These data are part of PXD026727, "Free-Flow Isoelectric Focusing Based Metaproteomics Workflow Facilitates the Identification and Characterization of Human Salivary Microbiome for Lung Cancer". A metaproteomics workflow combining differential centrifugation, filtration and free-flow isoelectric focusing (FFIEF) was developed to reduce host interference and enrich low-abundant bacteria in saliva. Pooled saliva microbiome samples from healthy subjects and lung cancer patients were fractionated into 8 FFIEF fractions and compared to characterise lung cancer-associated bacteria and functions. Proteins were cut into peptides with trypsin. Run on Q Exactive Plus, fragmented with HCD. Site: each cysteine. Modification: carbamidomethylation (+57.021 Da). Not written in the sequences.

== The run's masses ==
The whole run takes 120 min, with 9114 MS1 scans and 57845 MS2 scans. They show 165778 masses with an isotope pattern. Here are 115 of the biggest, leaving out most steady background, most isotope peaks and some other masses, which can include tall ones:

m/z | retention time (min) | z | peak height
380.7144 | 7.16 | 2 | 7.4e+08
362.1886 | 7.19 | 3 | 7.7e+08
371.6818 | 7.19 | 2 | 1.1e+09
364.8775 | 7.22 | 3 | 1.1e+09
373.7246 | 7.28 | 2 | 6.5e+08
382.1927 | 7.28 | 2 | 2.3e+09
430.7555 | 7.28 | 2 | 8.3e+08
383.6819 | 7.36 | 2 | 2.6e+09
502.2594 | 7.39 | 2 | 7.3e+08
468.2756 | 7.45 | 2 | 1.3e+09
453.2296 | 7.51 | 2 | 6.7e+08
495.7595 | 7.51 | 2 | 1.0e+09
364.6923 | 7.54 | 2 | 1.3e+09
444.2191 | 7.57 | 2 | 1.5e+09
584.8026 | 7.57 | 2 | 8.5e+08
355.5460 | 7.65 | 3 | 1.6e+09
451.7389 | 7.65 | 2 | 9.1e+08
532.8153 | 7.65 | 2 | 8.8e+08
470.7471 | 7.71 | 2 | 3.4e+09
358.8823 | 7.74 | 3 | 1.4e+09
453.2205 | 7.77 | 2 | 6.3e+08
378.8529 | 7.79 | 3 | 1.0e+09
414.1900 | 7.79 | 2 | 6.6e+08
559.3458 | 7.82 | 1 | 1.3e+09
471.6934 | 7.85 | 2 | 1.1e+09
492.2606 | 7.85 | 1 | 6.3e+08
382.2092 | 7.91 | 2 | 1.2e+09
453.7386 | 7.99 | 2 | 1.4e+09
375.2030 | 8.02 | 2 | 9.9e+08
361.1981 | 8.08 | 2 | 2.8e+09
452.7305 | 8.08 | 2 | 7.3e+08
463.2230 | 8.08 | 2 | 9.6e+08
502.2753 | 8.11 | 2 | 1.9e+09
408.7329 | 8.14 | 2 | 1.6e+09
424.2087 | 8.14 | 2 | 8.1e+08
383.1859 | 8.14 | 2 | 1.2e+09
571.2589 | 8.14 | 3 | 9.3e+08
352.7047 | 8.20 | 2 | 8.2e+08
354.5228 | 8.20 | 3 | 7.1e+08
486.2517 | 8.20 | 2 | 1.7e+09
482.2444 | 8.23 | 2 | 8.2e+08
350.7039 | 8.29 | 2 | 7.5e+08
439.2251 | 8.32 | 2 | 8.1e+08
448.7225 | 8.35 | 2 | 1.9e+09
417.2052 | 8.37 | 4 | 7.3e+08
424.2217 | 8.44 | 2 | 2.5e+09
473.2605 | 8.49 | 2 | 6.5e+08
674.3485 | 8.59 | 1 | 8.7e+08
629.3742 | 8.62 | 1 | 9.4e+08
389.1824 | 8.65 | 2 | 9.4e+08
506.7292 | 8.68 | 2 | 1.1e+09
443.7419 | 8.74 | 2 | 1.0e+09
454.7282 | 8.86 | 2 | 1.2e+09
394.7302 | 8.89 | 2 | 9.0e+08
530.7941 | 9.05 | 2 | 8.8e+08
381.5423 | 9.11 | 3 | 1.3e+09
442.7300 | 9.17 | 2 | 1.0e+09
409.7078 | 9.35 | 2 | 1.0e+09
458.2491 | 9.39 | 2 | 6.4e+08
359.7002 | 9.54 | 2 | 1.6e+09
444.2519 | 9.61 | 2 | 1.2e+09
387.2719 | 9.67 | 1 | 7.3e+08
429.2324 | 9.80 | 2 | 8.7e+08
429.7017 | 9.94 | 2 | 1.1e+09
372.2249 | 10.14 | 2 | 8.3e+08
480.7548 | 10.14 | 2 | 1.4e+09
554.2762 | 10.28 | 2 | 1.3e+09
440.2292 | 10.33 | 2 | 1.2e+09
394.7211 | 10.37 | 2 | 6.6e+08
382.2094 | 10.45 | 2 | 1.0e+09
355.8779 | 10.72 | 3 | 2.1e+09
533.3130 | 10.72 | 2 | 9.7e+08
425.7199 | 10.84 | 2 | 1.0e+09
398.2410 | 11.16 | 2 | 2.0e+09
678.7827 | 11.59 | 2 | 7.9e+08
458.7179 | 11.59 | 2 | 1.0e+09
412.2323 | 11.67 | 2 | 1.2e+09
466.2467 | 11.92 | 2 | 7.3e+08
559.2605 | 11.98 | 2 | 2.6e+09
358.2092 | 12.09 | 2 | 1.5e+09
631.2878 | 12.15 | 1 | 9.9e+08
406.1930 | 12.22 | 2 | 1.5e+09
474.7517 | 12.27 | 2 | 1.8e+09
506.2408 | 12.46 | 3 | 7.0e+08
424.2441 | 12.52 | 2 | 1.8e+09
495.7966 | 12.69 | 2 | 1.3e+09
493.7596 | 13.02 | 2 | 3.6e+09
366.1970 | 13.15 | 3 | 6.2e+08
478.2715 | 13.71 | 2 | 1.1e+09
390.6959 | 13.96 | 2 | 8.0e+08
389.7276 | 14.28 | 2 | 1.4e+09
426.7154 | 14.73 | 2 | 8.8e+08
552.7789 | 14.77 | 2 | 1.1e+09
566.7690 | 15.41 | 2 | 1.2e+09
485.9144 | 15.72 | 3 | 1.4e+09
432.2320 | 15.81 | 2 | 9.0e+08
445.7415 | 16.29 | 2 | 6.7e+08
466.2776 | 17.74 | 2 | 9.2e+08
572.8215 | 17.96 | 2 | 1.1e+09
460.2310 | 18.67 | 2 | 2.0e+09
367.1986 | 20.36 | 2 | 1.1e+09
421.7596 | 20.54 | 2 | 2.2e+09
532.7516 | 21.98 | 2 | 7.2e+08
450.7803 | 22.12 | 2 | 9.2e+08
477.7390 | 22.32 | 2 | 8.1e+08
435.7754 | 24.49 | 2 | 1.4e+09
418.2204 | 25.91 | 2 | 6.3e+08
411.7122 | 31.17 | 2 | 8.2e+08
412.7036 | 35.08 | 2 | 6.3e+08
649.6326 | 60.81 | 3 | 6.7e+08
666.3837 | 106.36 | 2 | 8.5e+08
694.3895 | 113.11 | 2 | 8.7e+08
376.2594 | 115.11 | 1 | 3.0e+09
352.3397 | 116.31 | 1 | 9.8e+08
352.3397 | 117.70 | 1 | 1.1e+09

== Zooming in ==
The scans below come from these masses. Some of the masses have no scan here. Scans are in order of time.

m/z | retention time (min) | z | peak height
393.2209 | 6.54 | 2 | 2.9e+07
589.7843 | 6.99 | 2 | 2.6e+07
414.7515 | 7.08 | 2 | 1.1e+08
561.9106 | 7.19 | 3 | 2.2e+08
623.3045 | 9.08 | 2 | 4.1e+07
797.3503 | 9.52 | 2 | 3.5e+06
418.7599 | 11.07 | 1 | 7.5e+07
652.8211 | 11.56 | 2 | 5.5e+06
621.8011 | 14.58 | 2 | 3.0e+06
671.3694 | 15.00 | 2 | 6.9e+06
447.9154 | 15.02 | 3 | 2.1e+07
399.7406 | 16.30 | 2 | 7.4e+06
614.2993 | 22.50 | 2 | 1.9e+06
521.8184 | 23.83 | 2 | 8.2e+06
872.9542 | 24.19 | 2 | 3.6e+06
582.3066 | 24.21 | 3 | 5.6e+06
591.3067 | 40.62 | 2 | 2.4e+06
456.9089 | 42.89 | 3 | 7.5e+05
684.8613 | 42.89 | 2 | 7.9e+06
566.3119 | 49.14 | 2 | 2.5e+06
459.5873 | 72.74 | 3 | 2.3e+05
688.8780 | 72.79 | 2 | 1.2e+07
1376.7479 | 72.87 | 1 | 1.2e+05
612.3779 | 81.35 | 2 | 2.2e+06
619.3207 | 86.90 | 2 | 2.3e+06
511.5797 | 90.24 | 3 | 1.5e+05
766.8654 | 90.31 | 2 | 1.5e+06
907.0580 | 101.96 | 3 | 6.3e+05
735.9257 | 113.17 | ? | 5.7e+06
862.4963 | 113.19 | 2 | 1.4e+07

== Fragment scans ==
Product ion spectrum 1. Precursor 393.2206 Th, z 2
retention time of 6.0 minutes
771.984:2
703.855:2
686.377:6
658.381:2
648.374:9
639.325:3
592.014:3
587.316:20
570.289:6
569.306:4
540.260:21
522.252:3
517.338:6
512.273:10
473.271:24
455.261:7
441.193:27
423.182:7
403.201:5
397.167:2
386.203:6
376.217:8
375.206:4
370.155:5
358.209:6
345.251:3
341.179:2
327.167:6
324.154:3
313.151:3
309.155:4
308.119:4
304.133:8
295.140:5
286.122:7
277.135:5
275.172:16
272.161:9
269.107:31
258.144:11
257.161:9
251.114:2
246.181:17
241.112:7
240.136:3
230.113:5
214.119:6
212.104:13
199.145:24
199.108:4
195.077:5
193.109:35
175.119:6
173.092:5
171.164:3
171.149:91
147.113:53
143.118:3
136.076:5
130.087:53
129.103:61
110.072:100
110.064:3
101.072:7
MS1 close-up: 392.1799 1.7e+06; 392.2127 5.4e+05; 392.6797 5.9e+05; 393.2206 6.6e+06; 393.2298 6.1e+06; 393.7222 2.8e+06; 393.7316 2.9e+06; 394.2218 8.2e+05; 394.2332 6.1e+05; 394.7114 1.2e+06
Best match: HMTGLVK
How sure: 99%
Fragment ions:
imm(H): 110.072
y1-H2O: 129.103
y1-NH3: 130.087
y1: 147.113
a2: 241.112
y2: 246.181
b2: 269.107
internal-TGL: 272.161
b3: 370.155
internal-MTGL: 403.201
a5: 512.273
y5: 517.338
b5-H2O: 522.252
b5: 540.260
b6: 639.325
y6: 648.374

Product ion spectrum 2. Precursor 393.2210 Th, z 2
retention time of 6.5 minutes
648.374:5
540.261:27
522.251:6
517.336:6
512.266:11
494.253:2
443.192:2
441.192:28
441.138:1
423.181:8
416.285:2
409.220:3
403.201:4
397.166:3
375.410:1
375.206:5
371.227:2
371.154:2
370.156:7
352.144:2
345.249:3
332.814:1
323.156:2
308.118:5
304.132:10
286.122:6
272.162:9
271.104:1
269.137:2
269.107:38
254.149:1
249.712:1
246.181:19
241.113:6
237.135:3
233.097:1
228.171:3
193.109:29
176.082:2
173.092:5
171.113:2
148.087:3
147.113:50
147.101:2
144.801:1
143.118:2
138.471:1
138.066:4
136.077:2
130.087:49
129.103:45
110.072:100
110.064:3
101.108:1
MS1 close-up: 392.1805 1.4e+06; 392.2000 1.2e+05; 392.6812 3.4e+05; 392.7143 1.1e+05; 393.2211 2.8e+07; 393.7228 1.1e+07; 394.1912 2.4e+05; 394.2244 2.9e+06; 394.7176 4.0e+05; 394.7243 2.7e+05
The same precursor as scan 1. Recurring here: that scan's b2, b3, b5, y1, y2, y5 and y6.
Best match: HMTGLVK
How sure: 99%
Fragment ions:
imm(K): 101.108
imm(H): 110.072
y1-H2O: 129.103
y1-NH3: 130.087
internal-GL-CO: 143.118
y1: 147.113
internal-GL: 171.113
y2-H2O: 228.171
internal-MT: 233.097
a2: 241.113
y2: 246.181
internal-TGL-H2O: 254.149
b2: 269.107
internal-TGL: 272.162
b3-H2O: 352.144
b3: 370.156
b3 isotope: 371.154
internal-TGLV: 371.227
internal-MTGL: 403.201
y4: 416.285
a5: 512.266
y5: 517.336
b5-H2O: 522.251
b5: 540.261
y6: 648.374

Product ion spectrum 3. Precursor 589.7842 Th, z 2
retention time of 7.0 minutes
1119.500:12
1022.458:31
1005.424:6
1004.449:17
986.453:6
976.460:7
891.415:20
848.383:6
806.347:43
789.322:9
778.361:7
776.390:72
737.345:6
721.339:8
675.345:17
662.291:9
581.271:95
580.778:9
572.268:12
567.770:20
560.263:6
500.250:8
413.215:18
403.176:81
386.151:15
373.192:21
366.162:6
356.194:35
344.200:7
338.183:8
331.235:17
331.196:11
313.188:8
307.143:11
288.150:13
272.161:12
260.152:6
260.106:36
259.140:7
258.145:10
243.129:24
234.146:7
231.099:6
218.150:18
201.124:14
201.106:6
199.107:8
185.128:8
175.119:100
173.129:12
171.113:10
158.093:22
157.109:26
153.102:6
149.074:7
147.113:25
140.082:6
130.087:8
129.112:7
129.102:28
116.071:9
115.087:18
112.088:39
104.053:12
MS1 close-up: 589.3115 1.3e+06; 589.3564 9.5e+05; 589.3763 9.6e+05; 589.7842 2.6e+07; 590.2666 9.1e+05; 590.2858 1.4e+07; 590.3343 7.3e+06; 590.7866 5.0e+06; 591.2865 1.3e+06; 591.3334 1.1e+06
Best match: RMDTSASGPTR
How sure: 99%
Fragment ions:
imm(M): 104.053
imm(R-NH3): 112.088
a1: 129.112
y1-H2O: 157.109
y1-NH3: 158.093
internal-PT-CO: 171.113
y1: 175.119
internal-PT: 199.107
y5^2: 259.140
a2: 260.152
b2: 288.150
y3-NH3: 356.194
b7-H2O^2: 366.162
b3-NH3: 386.151
b3: 403.176
y4-NH3: 413.215
y5-NH3: 500.250
prec-H2O^2: 580.778
prec-NH3^2: 581.271
b6: 662.291
y7: 675.345
y8: 776.390
a8: 778.361
b8-NH3: 789.322
b8: 806.347
y9: 891.415
a10: 976.460
b10: 1004.449
y10-NH3: 1005.424
y10: 1022.458

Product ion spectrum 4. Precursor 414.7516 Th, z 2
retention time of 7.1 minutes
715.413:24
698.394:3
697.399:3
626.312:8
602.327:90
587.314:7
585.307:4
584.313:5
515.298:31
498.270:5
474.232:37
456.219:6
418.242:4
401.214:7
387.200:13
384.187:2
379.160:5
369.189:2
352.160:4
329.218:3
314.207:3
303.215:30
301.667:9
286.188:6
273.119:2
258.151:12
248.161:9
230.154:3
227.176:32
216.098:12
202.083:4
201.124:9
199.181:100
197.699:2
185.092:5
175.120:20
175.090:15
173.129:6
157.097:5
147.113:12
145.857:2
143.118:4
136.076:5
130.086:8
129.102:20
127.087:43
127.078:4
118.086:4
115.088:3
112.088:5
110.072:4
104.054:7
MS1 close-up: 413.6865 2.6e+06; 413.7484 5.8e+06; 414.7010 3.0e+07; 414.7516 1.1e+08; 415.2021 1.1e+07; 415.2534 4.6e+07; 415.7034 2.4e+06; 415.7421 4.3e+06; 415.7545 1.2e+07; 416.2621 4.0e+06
Best match: LLSPDRK
How sure: 99%
Fragment ions:
imm(R-NH3): 112.088
y1-H2O: 129.102
y1-NH3: 130.086
y1: 147.113
internal-SP-CO: 157.097
internal-LS-CO: 173.129
internal-SP: 185.092
a2: 199.181
internal-LS: 201.124
b2: 227.176
y4^2: 258.151
y2-NH3: 286.188
y5^2: 301.667
y2: 303.215
b3: 314.207
internal-PDR: 369.189
y3-NH3: 401.214
y3: 418.242
internal-SPDR: 456.219
y4-NH3: 498.270
y4: 515.298
y5-H2O: 584.313
y5: 602.327
y6-H2O: 697.399
y6: 715.413

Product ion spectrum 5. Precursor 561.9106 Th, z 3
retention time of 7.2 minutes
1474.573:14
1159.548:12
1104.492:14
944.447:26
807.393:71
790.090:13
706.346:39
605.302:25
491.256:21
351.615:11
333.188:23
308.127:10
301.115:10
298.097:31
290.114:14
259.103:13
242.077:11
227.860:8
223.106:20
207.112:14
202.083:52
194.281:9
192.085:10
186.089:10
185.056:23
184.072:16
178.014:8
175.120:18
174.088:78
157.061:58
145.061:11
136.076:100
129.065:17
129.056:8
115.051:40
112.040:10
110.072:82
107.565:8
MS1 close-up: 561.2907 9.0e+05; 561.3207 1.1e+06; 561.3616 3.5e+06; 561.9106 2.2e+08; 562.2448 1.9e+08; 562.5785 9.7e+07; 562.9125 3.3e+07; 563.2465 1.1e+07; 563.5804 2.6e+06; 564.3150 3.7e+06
Best match: NSGSYACHTTNSATGR
How sure: 99%
Fragment ions:
imm(H): 110.072
imm(Y): 136.076
internal-SG: 145.061
a2: 174.088
y1: 175.120
b2-H2O: 184.072
b2-NH3: 185.056
b2: 202.083
b3-NH3: 242.077
b3: 259.103
internal-GSY-H2O: 290.114
internal-CH: 298.097
internal-GSY: 308.127
y3: 333.188
y5: 491.256
y6: 605.302
y7: 706.346
y8: 807.393
y9: 944.447
y10: 1104.492

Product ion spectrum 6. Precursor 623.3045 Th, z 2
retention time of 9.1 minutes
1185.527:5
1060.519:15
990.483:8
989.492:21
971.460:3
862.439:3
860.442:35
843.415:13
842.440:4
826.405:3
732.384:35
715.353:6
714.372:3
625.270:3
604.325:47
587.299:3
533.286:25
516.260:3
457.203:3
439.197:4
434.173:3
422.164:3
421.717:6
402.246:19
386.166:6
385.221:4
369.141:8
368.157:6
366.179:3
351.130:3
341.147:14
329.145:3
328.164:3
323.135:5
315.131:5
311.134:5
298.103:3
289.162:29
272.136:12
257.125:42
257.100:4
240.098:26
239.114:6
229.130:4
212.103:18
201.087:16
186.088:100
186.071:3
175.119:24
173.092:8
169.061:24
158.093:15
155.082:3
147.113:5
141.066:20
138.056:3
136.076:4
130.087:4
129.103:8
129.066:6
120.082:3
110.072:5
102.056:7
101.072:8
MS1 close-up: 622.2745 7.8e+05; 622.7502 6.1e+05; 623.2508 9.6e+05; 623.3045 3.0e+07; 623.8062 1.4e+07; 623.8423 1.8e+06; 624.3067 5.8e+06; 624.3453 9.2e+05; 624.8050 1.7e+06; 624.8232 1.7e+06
Best match: ANAEQQAMINR
How sure: 99%
Fragment ions:
imm(Q): 101.072
imm(E): 102.056
a2: 158.093
b2-NH3: 169.061
internal-AE-CO: 173.092
y1: 175.119
b2: 186.088
internal-AE: 201.087
a3: 229.130
b3-H2O: 239.114
b3-NH3: 240.098
b3: 257.125
y2-NH3: 272.136
y2: 289.162
internal-AEQ-H2O: 311.134
internal-NAE: 315.131
internal-QQA: 328.164
internal-AEQ: 329.145
b4-H2O: 368.157
b4-NH3: 369.141
y3-NH3: 385.221
b4: 386.166
y3: 402.246
internal-AEQQ: 457.203
y4-NH3: 516.260
y4: 533.286
y5-NH3: 587.299
y5: 604.325
y6-NH3: 715.353
y6: 732.384
y7-NH3: 843.415
y7: 860.442
y8: 989.492
y8 isotope: 990.483
y9: 1060.519

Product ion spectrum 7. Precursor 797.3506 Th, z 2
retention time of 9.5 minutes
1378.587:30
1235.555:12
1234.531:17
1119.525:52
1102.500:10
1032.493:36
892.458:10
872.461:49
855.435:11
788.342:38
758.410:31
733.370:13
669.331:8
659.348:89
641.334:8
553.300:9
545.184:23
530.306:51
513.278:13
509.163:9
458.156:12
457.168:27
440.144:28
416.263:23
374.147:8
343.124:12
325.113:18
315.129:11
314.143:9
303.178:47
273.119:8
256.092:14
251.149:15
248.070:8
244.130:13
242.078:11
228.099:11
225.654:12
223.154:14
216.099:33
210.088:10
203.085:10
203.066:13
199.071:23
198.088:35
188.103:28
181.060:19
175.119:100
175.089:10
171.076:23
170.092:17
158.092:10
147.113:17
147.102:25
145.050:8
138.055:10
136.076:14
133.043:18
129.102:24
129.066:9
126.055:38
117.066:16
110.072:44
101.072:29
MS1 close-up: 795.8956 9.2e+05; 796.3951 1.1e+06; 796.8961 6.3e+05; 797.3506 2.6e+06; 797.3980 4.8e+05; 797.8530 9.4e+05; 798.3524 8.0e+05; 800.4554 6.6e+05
Best match: QSGSDSCNVENLQR
How sure: 99%
Fragment ions:
a1: 101.072
imm(C(cam)): 133.043
y1-NH3: 158.092
y1: 175.119
a2: 188.103
b2-H2O: 198.088
b2-NH3: 199.071
internal-SD: 203.066
b2: 216.099
internal-SC: 248.070
b3-NH3: 256.092
b3: 273.119
y2: 303.178
b4-NH3: 343.124
internal-CNV: 374.147
y3: 416.263
b5-H2O: 457.168
b5-NH3: 458.156
y4-NH3: 513.278
y4: 530.306
b6-NH3: 545.184
y5-H2O: 641.334
y5: 659.348
y6: 758.410
prec-H2O^2: 788.342
y7-NH3: 855.435
y7: 872.461
y8: 1032.493
y9-NH3: 1102.500
y9: 1119.525

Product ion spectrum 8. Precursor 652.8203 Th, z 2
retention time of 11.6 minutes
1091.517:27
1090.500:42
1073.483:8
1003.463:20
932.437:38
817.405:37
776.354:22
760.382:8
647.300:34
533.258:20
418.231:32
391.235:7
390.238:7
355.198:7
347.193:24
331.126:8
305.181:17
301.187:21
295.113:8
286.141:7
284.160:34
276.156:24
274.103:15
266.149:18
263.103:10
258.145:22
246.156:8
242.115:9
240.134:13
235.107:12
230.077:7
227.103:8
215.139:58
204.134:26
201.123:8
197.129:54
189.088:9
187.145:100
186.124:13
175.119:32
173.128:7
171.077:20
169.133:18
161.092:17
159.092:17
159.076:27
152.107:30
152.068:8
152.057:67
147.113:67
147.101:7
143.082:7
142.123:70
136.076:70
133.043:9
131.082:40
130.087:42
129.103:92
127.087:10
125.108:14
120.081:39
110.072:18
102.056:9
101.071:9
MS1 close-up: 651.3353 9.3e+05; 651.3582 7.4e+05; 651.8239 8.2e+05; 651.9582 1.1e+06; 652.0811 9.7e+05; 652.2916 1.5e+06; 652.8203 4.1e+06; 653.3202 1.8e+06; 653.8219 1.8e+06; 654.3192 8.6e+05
Best match: LTSADGLNDAAEK
How sure: 99%
Fragment ions:
imm(E): 102.056
y1-H2O: 129.103
y1-NH3: 130.087
internal-SA-CO: 131.082
internal-AA: 143.082
y1: 147.113
internal-SA: 159.076
internal-TS-CO: 161.092
internal-TS-H2O: 171.077
a2: 187.145
internal-TS: 189.088
b2-H2O: 197.129
b2: 215.139
internal-ND: 230.077
y2-H2O: 258.145
internal-SAD: 274.103
y2: 276.156
b3-H2O: 284.160
internal-DGL: 286.141
internal-SADG: 331.126
y3: 347.193
b4-H2O: 355.198
y4: 418.231
y5: 533.258
y6: 647.300
y7: 760.382
y8: 817.405
y9: 932.437
y10: 1003.463
y11-NH3: 1073.483
y11: 1090.500
y11 isotope: 1091.517

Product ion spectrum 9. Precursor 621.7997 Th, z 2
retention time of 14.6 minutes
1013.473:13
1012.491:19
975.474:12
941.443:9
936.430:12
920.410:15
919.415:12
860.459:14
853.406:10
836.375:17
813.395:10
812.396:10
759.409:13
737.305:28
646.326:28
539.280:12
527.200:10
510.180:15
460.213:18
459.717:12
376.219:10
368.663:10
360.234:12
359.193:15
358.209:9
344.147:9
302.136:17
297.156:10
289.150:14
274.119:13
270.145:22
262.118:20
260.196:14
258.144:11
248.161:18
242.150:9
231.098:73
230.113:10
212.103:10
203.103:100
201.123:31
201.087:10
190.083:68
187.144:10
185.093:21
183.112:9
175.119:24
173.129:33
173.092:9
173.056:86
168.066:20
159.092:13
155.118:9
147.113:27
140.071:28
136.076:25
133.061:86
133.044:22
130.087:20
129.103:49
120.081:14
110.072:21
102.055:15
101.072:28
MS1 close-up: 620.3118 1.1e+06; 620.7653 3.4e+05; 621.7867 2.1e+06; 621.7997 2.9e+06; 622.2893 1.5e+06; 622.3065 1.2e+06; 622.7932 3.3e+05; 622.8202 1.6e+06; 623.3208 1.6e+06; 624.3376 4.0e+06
Best match: QTCHINVTVGN
How sure: 99%
Fragment ions:
a1: 101.072
imm(H): 110.072
imm(C(cam)): 133.044
y1: 133.061
y2-NH3: 173.056
y2: 190.083
b2-H2O: 212.103
b2: 230.113
internal-TVG: 258.144
y3: 289.150
b6-H2O^2: 368.663
b4-NH3: 510.180
b4: 527.200
b6-NH3: 737.305
b7-NH3: 836.375
b7: 853.406
b8-H2O: 936.430
y9: 1013.473
Another precursor seems to contribute: TEAESWYQTK/2 at m/z 621.79, with y1 147.113, b2 231.098, y2 248.161, b3 302.136, y3 376.219, y4 539.280, y6 812.396, y7 941.443

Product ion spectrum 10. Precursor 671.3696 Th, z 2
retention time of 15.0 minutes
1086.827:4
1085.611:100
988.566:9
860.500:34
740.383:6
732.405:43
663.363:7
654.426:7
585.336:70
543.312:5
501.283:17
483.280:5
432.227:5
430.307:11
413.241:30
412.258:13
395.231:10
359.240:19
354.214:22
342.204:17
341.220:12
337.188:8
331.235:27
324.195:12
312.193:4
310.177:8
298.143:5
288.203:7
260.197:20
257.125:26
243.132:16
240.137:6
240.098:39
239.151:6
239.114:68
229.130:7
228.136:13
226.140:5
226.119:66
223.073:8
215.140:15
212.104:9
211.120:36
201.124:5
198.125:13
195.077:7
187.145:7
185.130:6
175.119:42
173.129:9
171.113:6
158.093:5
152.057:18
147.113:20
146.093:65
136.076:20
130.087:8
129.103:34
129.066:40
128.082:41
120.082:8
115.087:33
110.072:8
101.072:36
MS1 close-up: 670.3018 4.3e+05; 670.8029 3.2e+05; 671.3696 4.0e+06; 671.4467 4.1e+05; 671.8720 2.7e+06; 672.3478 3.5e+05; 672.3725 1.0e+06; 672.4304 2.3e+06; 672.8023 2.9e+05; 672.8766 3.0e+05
Best match: QQPQKFPEALR
How sure: 99%
Fragment ions:
a1: 101.072
imm(F): 120.082
y1-NH3: 158.093
y1: 175.119
internal-AL: 185.130
internal-QP-CO: 198.125
internal-QP: 226.119
a2: 229.130
b2-H2O: 239.114
b2-NH3: 240.098
b2: 257.125
y2: 288.203
internal-PEA: 298.143
internal-PQK: 354.214
y3: 359.240
internal-PQKF: 501.283
y9^2: 543.312
y5: 585.336
y6: 732.405
y7: 860.500
y8: 988.566
y9: 1085.611

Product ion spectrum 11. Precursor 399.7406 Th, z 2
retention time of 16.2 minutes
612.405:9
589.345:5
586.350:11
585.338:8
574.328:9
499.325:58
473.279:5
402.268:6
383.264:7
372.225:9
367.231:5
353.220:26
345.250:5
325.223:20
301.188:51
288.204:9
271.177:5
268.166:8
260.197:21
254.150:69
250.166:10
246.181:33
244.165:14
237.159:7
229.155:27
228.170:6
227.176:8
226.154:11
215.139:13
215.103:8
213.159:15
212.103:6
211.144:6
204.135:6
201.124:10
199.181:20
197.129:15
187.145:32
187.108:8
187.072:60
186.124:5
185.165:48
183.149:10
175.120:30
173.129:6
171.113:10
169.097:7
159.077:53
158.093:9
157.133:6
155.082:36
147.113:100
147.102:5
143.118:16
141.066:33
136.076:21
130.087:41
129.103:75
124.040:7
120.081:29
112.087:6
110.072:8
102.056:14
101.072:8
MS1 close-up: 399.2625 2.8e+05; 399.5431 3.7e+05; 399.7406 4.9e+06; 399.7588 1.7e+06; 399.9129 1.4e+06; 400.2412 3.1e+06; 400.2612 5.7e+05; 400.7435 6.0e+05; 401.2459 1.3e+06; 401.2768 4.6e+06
Best match: GEIPGVVK
How sure: 99%
Fragment ions:
imm(E): 102.056
y1-H2O: 129.103
y1-NH3: 130.087
y1: 147.113
a2: 159.077
b2: 187.072
y2-H2O: 228.170
y2-NH3: 229.155
y2: 246.181
y5^2: 250.166
internal-PGV: 254.150
internal-IPG: 268.166
y3: 345.250
internal-PGVV: 353.220
internal-IPGV: 367.231
y4: 402.268
y5: 499.325
y6: 612.405

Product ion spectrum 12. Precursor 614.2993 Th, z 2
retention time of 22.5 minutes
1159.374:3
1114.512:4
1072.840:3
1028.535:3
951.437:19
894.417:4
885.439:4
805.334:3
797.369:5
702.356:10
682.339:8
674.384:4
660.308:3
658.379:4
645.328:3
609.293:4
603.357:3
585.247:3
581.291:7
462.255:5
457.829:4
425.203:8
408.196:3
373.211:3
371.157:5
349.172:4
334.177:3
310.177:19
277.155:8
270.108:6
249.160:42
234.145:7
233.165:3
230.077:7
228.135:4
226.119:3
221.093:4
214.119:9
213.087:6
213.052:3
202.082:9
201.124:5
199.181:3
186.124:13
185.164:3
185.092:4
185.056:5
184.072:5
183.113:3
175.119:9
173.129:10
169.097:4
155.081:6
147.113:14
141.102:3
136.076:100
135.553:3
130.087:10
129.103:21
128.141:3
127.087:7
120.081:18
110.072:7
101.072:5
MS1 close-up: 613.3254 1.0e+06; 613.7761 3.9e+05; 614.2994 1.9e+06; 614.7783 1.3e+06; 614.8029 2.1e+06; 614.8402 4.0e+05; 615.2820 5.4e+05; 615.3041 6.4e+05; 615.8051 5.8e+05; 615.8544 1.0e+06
Best match: IYGPDTGVDYK
How sure: 99%
Fragment ions:
internal-GP-CO: 127.087
y1-H2O: 129.103
y1-NH3: 130.087
imm(Y): 136.076
y1: 147.113
internal-GP: 155.081
internal-PD-CO: 185.092
internal-PD: 213.087
internal-YG: 221.093
a2: 249.160
internal-GPD: 270.108
b2: 277.155
y2: 310.177
b3: 334.177
internal-GPDT: 371.157
y3: 425.203
y5: 581.291
internal-PDTGVD: 585.247
y6: 682.339
y7: 797.369
y8: 894.417
y9: 951.437
y10: 1114.512

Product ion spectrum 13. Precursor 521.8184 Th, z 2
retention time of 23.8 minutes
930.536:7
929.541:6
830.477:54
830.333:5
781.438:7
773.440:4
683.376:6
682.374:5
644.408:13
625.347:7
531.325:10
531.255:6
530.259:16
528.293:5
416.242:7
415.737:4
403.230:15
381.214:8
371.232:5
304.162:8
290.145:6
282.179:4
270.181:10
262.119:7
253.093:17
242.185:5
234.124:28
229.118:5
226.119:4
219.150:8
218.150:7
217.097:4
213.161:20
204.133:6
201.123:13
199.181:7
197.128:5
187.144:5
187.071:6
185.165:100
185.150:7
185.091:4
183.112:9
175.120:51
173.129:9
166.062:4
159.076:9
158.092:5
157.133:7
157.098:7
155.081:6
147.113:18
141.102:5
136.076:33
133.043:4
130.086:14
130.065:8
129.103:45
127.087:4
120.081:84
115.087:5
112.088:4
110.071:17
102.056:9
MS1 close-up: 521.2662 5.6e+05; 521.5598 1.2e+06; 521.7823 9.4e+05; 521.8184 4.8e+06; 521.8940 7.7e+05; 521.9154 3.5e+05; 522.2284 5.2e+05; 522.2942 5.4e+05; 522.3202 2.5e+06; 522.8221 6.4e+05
Best match: LVGELKLDR
How sure: 99%
Fragment ions:
imm(E): 102.056
imm(R-NH3): 112.088
y1-NH3: 158.092
y1: 175.120
a2: 185.165
b2: 213.161
a3: 242.185
b3: 270.181
y2: 290.145
internal-ELK: 371.232
b4-H2O: 381.214
y3: 403.230
y7^2: 415.737
y4: 531.325
y5: 644.408
y6: 773.440
y7: 830.477
y8: 929.541
y8 isotope: 930.536

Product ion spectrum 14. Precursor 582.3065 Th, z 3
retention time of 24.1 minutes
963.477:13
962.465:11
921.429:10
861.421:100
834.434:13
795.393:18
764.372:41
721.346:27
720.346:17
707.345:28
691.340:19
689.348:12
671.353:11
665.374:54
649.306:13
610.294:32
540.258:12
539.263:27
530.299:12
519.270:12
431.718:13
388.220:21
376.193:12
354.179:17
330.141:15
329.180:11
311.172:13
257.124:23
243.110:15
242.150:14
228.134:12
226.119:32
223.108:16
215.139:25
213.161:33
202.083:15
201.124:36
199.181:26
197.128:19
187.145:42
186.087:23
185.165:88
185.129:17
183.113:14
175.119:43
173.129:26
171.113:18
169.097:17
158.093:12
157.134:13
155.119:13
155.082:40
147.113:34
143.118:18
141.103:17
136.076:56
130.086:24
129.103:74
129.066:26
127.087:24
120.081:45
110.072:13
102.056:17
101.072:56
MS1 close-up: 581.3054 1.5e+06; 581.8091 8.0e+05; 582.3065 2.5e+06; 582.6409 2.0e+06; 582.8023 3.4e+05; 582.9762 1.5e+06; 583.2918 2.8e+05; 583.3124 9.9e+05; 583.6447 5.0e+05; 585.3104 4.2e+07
Best match: VISNQQITPGPAYSNR
How sure: 99%
Fragment ions:
imm(Q): 101.072
imm(Y): 136.076
y1-NH3: 158.093
y1: 175.119
a2: 185.165
b2: 213.161
internal-GPA: 226.119
internal-SNQ: 330.141
y6^2: 354.179
y3: 376.193
y4: 539.263
y4 isotope: 540.258
y5: 610.294
y6-H2O: 689.348
y6: 707.345
y7: 764.372
y8: 861.421
y9: 962.465
y9 isotope: 963.477

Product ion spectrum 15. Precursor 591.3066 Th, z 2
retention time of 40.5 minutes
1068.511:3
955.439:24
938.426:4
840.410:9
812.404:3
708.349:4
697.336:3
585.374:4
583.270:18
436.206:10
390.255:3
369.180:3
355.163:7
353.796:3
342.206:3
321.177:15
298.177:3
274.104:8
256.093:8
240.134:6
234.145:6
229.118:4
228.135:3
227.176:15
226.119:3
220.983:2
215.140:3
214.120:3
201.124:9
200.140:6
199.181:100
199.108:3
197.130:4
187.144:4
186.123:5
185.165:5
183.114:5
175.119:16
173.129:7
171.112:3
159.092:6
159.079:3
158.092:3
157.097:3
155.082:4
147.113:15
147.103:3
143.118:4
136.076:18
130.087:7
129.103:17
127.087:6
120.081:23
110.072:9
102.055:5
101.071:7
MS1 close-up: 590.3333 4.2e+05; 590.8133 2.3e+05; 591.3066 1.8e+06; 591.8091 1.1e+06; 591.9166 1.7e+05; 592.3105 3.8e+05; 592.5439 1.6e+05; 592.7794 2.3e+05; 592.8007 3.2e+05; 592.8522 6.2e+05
Best match: LIDGTVFDSSK
How sure: 99%
Fragment ions:
imm(F): 120.081
y1-H2O: 129.103
y1-NH3: 130.087
y1: 147.113
internal-GT: 159.079
internal-TV-CO: 173.129
internal-TV-H2O: 183.114
a2: 199.181
internal-TV: 201.124
b2: 227.176
internal-ID: 229.118
y2: 234.145
internal-DGT-H2O: 256.093
internal-DGT: 274.104
y3: 321.177
b3: 342.206
y4: 436.206
y5: 583.270
y8: 840.410
y9: 955.439

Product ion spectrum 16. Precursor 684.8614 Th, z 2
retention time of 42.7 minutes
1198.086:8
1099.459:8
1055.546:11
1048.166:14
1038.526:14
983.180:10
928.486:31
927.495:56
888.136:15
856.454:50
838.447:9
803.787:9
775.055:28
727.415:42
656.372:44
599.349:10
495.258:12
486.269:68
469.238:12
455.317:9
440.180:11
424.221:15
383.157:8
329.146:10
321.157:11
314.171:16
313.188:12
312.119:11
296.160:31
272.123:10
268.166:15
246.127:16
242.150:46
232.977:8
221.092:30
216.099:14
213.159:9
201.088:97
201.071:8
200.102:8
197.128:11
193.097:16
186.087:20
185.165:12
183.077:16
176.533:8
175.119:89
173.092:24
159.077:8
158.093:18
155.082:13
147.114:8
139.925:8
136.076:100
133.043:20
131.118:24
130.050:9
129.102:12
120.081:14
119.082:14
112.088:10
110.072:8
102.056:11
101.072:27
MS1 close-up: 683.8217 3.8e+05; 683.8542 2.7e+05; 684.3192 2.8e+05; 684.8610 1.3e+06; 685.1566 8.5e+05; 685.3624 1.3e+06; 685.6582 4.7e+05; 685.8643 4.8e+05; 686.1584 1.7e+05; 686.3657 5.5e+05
Best match: EALQAEAGLPVDR
How sure: 99%
Fragment ions:
imm(Q): 101.072
a1: 102.056
imm(R-NH3): 112.088
y1-NH3: 158.093
a2: 173.092
y1: 175.119
b2-H2O: 183.077
internal-PV: 197.128
internal-QA: 200.102
b2: 201.088
internal-LQ: 242.150
internal-GLP: 268.166
internal-AEA: 272.123
b3-H2O: 296.160
internal-ALQ: 313.188
b3: 314.171
internal-QAE: 329.146
b4-H2O: 424.221
y4-NH3: 469.238
y4: 486.269
b5-H2O: 495.258
y5: 599.349
y6: 656.372
y7: 727.415
y8-H2O: 838.447
y8: 856.454
y9: 927.495
y9 isotope: 928.486
y10-NH3: 1038.526
y10: 1055.546

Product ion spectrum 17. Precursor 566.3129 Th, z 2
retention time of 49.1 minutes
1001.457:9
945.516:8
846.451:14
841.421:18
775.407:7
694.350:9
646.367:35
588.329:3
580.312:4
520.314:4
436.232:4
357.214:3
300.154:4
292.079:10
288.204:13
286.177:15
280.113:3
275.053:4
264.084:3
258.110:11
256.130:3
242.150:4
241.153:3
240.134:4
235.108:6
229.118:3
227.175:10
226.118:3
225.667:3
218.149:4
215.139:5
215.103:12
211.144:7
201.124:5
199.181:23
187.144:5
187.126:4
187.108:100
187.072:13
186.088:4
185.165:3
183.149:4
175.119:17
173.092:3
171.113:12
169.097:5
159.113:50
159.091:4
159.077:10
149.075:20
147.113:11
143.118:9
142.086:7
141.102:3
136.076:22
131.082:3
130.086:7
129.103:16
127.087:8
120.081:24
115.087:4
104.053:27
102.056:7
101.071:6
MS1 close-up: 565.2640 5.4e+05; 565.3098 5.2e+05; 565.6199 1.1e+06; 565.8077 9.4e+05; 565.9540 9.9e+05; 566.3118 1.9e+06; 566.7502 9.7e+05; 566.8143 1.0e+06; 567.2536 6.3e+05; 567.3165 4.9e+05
Best match: SVVAEPLFNR
How sure: 99%
Fragment ions:
imm(E): 102.056
imm(F): 120.081
internal-VA-CO: 143.118
a2: 159.113
b2-H2O: 169.097
internal-VA: 171.113
y1: 175.119
internal-PL-CO: 183.149
b2: 187.108
internal-PL: 211.144
b3: 286.177
internal-VAE: 300.154
b4: 357.214
y3: 436.232
y5: 646.367
y6: 775.407
y7: 846.451
y8: 945.516

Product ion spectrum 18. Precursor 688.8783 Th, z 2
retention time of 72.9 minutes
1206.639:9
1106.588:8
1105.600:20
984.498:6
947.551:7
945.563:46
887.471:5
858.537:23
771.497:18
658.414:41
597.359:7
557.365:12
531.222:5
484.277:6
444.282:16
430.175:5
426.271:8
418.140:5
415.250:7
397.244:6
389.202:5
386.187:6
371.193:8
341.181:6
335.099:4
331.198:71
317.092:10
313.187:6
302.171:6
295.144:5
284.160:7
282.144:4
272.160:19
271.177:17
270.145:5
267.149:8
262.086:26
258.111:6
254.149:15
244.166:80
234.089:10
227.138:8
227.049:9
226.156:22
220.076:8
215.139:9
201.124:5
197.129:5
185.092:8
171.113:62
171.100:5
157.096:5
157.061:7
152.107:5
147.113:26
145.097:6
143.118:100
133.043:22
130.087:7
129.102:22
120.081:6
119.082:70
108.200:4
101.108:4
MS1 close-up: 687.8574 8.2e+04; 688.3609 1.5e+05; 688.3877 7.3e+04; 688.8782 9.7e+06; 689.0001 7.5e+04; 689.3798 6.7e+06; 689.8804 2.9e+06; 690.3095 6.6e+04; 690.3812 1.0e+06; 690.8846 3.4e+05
Best match: GLTCSSITILSPK
How sure: 99%
Fragment ions:
imm(K): 101.108
y1-H2O: 129.102
y1-NH3: 130.087
imm(C(cam)): 133.043
a2: 143.118
y1: 147.113
internal-SP-CO: 157.096
b2: 171.113
internal-SP: 185.092
internal-LT-H2O: 197.129
internal-SI: 201.124
internal-LT: 215.139
y2-H2O: 226.156
y2-NH3: 227.138
internal-TC-CO: 234.089
y2: 244.166
b3-H2O: 254.149
internal-TC: 262.086
b3: 272.160
internal-SIT-H2O: 284.160
internal-SIT: 302.171
y3-H2O: 313.187
internal-CSS-H2O: 317.092
y3: 331.198
internal-CSS: 335.099
internal-SSIT: 389.202
internal-SITI: 415.250
y4-H2O: 426.271
y4: 444.282
y5: 557.365
y6: 658.414
y7: 771.497
y8: 858.537
y9: 945.563
y10: 1105.600
y10 isotope: 1106.588
y11: 1206.639

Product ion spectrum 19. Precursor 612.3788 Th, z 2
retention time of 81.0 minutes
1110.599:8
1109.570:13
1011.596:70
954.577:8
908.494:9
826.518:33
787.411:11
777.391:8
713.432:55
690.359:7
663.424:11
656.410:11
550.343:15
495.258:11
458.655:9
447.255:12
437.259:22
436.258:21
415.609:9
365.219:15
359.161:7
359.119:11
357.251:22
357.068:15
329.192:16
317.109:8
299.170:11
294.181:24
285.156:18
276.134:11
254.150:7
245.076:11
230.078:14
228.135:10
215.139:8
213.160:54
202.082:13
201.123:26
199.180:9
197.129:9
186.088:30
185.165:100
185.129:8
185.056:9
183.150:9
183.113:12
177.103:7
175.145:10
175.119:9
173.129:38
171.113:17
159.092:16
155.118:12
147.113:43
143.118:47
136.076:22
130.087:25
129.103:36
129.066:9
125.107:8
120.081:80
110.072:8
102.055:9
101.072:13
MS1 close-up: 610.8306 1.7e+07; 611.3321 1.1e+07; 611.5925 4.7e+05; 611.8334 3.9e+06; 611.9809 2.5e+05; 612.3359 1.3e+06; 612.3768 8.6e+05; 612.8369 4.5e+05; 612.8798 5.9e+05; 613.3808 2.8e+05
Best match: IVGQLGTILGPR
How sure: 99%
Fragment ions:
imm(Q): 101.072
y1: 175.119
a2: 185.165
b2: 213.160
internal-VGQ: 285.156
internal-GQL: 299.170
y3: 329.192
b6-H2O: 550.343
y6: 656.410
y7: 713.432
y8: 826.518
y9: 954.577
y10: 1011.596

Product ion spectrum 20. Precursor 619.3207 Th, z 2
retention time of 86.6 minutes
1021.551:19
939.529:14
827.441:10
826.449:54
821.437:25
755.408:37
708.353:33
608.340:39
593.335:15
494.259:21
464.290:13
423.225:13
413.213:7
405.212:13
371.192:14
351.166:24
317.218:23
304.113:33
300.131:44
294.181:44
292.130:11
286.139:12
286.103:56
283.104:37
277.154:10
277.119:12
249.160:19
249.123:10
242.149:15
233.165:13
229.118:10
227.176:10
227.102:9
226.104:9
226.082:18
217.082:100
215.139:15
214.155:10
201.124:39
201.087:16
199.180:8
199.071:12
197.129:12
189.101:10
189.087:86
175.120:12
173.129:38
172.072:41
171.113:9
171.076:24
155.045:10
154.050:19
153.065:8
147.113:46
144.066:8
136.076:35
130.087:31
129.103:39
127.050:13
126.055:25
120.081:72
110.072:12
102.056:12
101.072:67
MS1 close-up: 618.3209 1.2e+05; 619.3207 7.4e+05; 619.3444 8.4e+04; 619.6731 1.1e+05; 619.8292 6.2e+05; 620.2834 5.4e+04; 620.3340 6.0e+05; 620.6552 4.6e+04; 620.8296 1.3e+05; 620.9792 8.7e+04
Best match: SESLIDVAEFK
How sure: 99%
Fragment ions:
imm(E): 102.056
imm(F): 120.081
y1-H2O: 129.103
y1-NH3: 130.087
y1: 147.113
a2: 189.087
b2-H2O: 199.071
b2: 217.082
y2-NH3: 277.154
b3-H2O: 286.103
internal-DVA: 286.139
y2: 294.181
b3: 304.113
y3-H2O: 405.212
y3: 423.225
y4: 494.259
y5: 593.335
y6: 708.353
y7: 821.437
y9: 1021.551

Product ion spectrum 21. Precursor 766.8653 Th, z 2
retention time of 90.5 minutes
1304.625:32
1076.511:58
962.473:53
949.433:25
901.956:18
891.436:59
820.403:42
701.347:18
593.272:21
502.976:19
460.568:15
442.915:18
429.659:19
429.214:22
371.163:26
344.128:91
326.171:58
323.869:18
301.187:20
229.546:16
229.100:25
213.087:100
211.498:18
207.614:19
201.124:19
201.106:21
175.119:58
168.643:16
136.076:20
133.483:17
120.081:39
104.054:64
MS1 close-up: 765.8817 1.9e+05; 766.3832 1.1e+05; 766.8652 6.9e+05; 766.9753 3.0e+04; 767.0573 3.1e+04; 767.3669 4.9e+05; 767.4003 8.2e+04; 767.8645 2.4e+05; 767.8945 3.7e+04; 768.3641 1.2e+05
Best match: MPDLNAANIESAMR
How sure: 99%
Fragment ions:
imm(M): 104.054
y1: 175.119
a2: 201.106
internal-PD: 213.087
b2: 229.100
internal-PDL: 326.171
b3: 344.128
internal-NAAN: 371.163
y5: 593.272
y13^2: 701.347
y7: 820.403
y8: 891.436
y9: 962.473
y10: 1076.511
y12: 1304.625

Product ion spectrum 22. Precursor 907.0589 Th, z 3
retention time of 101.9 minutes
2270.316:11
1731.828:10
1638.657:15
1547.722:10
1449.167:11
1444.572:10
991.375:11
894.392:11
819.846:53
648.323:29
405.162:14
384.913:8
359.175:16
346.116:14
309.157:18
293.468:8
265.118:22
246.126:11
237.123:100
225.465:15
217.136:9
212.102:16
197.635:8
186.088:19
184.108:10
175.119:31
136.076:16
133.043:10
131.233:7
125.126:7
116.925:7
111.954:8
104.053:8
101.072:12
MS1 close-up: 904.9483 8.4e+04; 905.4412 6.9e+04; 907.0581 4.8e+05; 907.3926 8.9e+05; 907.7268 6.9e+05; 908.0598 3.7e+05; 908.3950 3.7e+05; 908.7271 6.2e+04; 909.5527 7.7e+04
Best match: TYGQCLMLNPPNFCEMDGQCKR
How sure: 90%
Fragment ions:
imm(Q): 101.072
imm(M): 104.053
imm(C(cam)): 133.043
imm(Y): 136.076
y1: 175.119
internal-NP-CO: 184.108
internal-GQ: 186.088
internal-NP: 212.102
a2: 237.123
b2: 265.118
internal-NPP: 309.157
internal-GQC: 346.116
internal-MLN: 359.175
internal-CLM: 405.162
y5: 648.323
y13^2: 819.846
y7: 894.392
y11: 1444.572

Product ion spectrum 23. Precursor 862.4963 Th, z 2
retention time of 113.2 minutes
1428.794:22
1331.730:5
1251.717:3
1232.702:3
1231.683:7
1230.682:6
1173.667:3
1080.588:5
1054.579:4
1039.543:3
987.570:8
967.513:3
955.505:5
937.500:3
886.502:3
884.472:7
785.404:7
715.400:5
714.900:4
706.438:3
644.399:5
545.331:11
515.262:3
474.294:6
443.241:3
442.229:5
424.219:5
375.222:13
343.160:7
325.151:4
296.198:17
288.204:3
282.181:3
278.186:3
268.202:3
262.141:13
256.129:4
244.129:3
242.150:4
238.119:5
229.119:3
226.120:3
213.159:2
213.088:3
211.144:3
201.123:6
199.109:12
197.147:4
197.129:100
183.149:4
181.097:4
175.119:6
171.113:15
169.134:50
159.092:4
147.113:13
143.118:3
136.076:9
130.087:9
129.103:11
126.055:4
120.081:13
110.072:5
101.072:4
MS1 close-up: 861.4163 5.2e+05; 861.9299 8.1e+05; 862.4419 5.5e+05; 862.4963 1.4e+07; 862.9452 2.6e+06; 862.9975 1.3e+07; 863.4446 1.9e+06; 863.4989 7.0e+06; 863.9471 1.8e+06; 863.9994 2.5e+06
Best match: VPVPTGSVTELVAVLDK
How sure: 99%
Fragment ions:
y1-H2O: 129.103
y1-NH3: 130.087
internal-VA-CO: 143.118
y1: 147.113
a2: 169.134
internal-VA: 171.113
internal-PT-H2O: 181.097
b2: 197.129
internal-PT: 199.109
internal-VT: 201.123
internal-LV: 213.159
internal-LD: 229.119
internal-PTG-H2O: 238.119
y2-H2O: 244.129
internal-PTG: 256.129
y2: 262.141
a3: 268.202
b3-H2O: 278.186
b3: 296.198
internal-PTGS: 343.160
y3: 375.222
internal-PTGSV: 442.229
y4: 474.294
y5: 545.331
y6: 644.399
y14^2: 714.900
y14^2 isotope: 715.400
y8: 886.502
b10: 967.513
y9: 987.570
b11: 1080.588
y11: 1173.667
y12: 1230.682
y12 isotope: 1231.683
b13-H2O: 1232.702
y13: 1331.730
y14: 1428.794

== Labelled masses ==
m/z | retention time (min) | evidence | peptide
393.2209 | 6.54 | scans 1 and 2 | HMTGLVK
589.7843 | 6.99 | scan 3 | RMDTSASGPTR
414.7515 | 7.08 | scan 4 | LLSPDRK
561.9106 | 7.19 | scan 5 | NSGSYACHTTNSATGR
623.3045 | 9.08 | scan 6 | ANAEQQAMINR
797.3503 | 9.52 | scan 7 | QSGSDSCNVENLQR
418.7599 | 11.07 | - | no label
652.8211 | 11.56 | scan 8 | LTSADGLNDAAEK
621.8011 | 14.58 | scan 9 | QTCHINVTVGN
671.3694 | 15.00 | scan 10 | QQPQKFPEALR
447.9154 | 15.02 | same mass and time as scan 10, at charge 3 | QQPQKFPEALR
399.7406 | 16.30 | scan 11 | GEIPGVVK
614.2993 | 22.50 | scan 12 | IYGPDTGVDYK
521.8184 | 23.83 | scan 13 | LVGELKLDR
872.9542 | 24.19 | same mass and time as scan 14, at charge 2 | VISNQQITPGPAYSNR
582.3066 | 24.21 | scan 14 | VISNQQITPGPAYSNR
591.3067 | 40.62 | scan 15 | LIDGTVFDSSK
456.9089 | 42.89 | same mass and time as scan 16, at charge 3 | EALQAEAGLPVDR
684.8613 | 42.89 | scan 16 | EALQAEAGLPVDR
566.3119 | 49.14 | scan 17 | SVVAEPLFNR
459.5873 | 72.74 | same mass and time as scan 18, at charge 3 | GLTCSSITILSPK
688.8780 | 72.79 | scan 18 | GLTCSSITILSPK
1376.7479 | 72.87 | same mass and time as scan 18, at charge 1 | GLTCSSITILSPK
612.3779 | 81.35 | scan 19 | IVGQLGTILGPR
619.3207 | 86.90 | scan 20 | SESLIDVAEFK
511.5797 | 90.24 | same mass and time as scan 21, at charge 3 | MPDLNAANIESAMR
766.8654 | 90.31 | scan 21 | MPDLNAANIESAMR
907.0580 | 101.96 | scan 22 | TYGQCLMLNPPNFCEMDGQCKR
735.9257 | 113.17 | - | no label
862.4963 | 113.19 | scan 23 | VPVPTGSVTELVAVLDK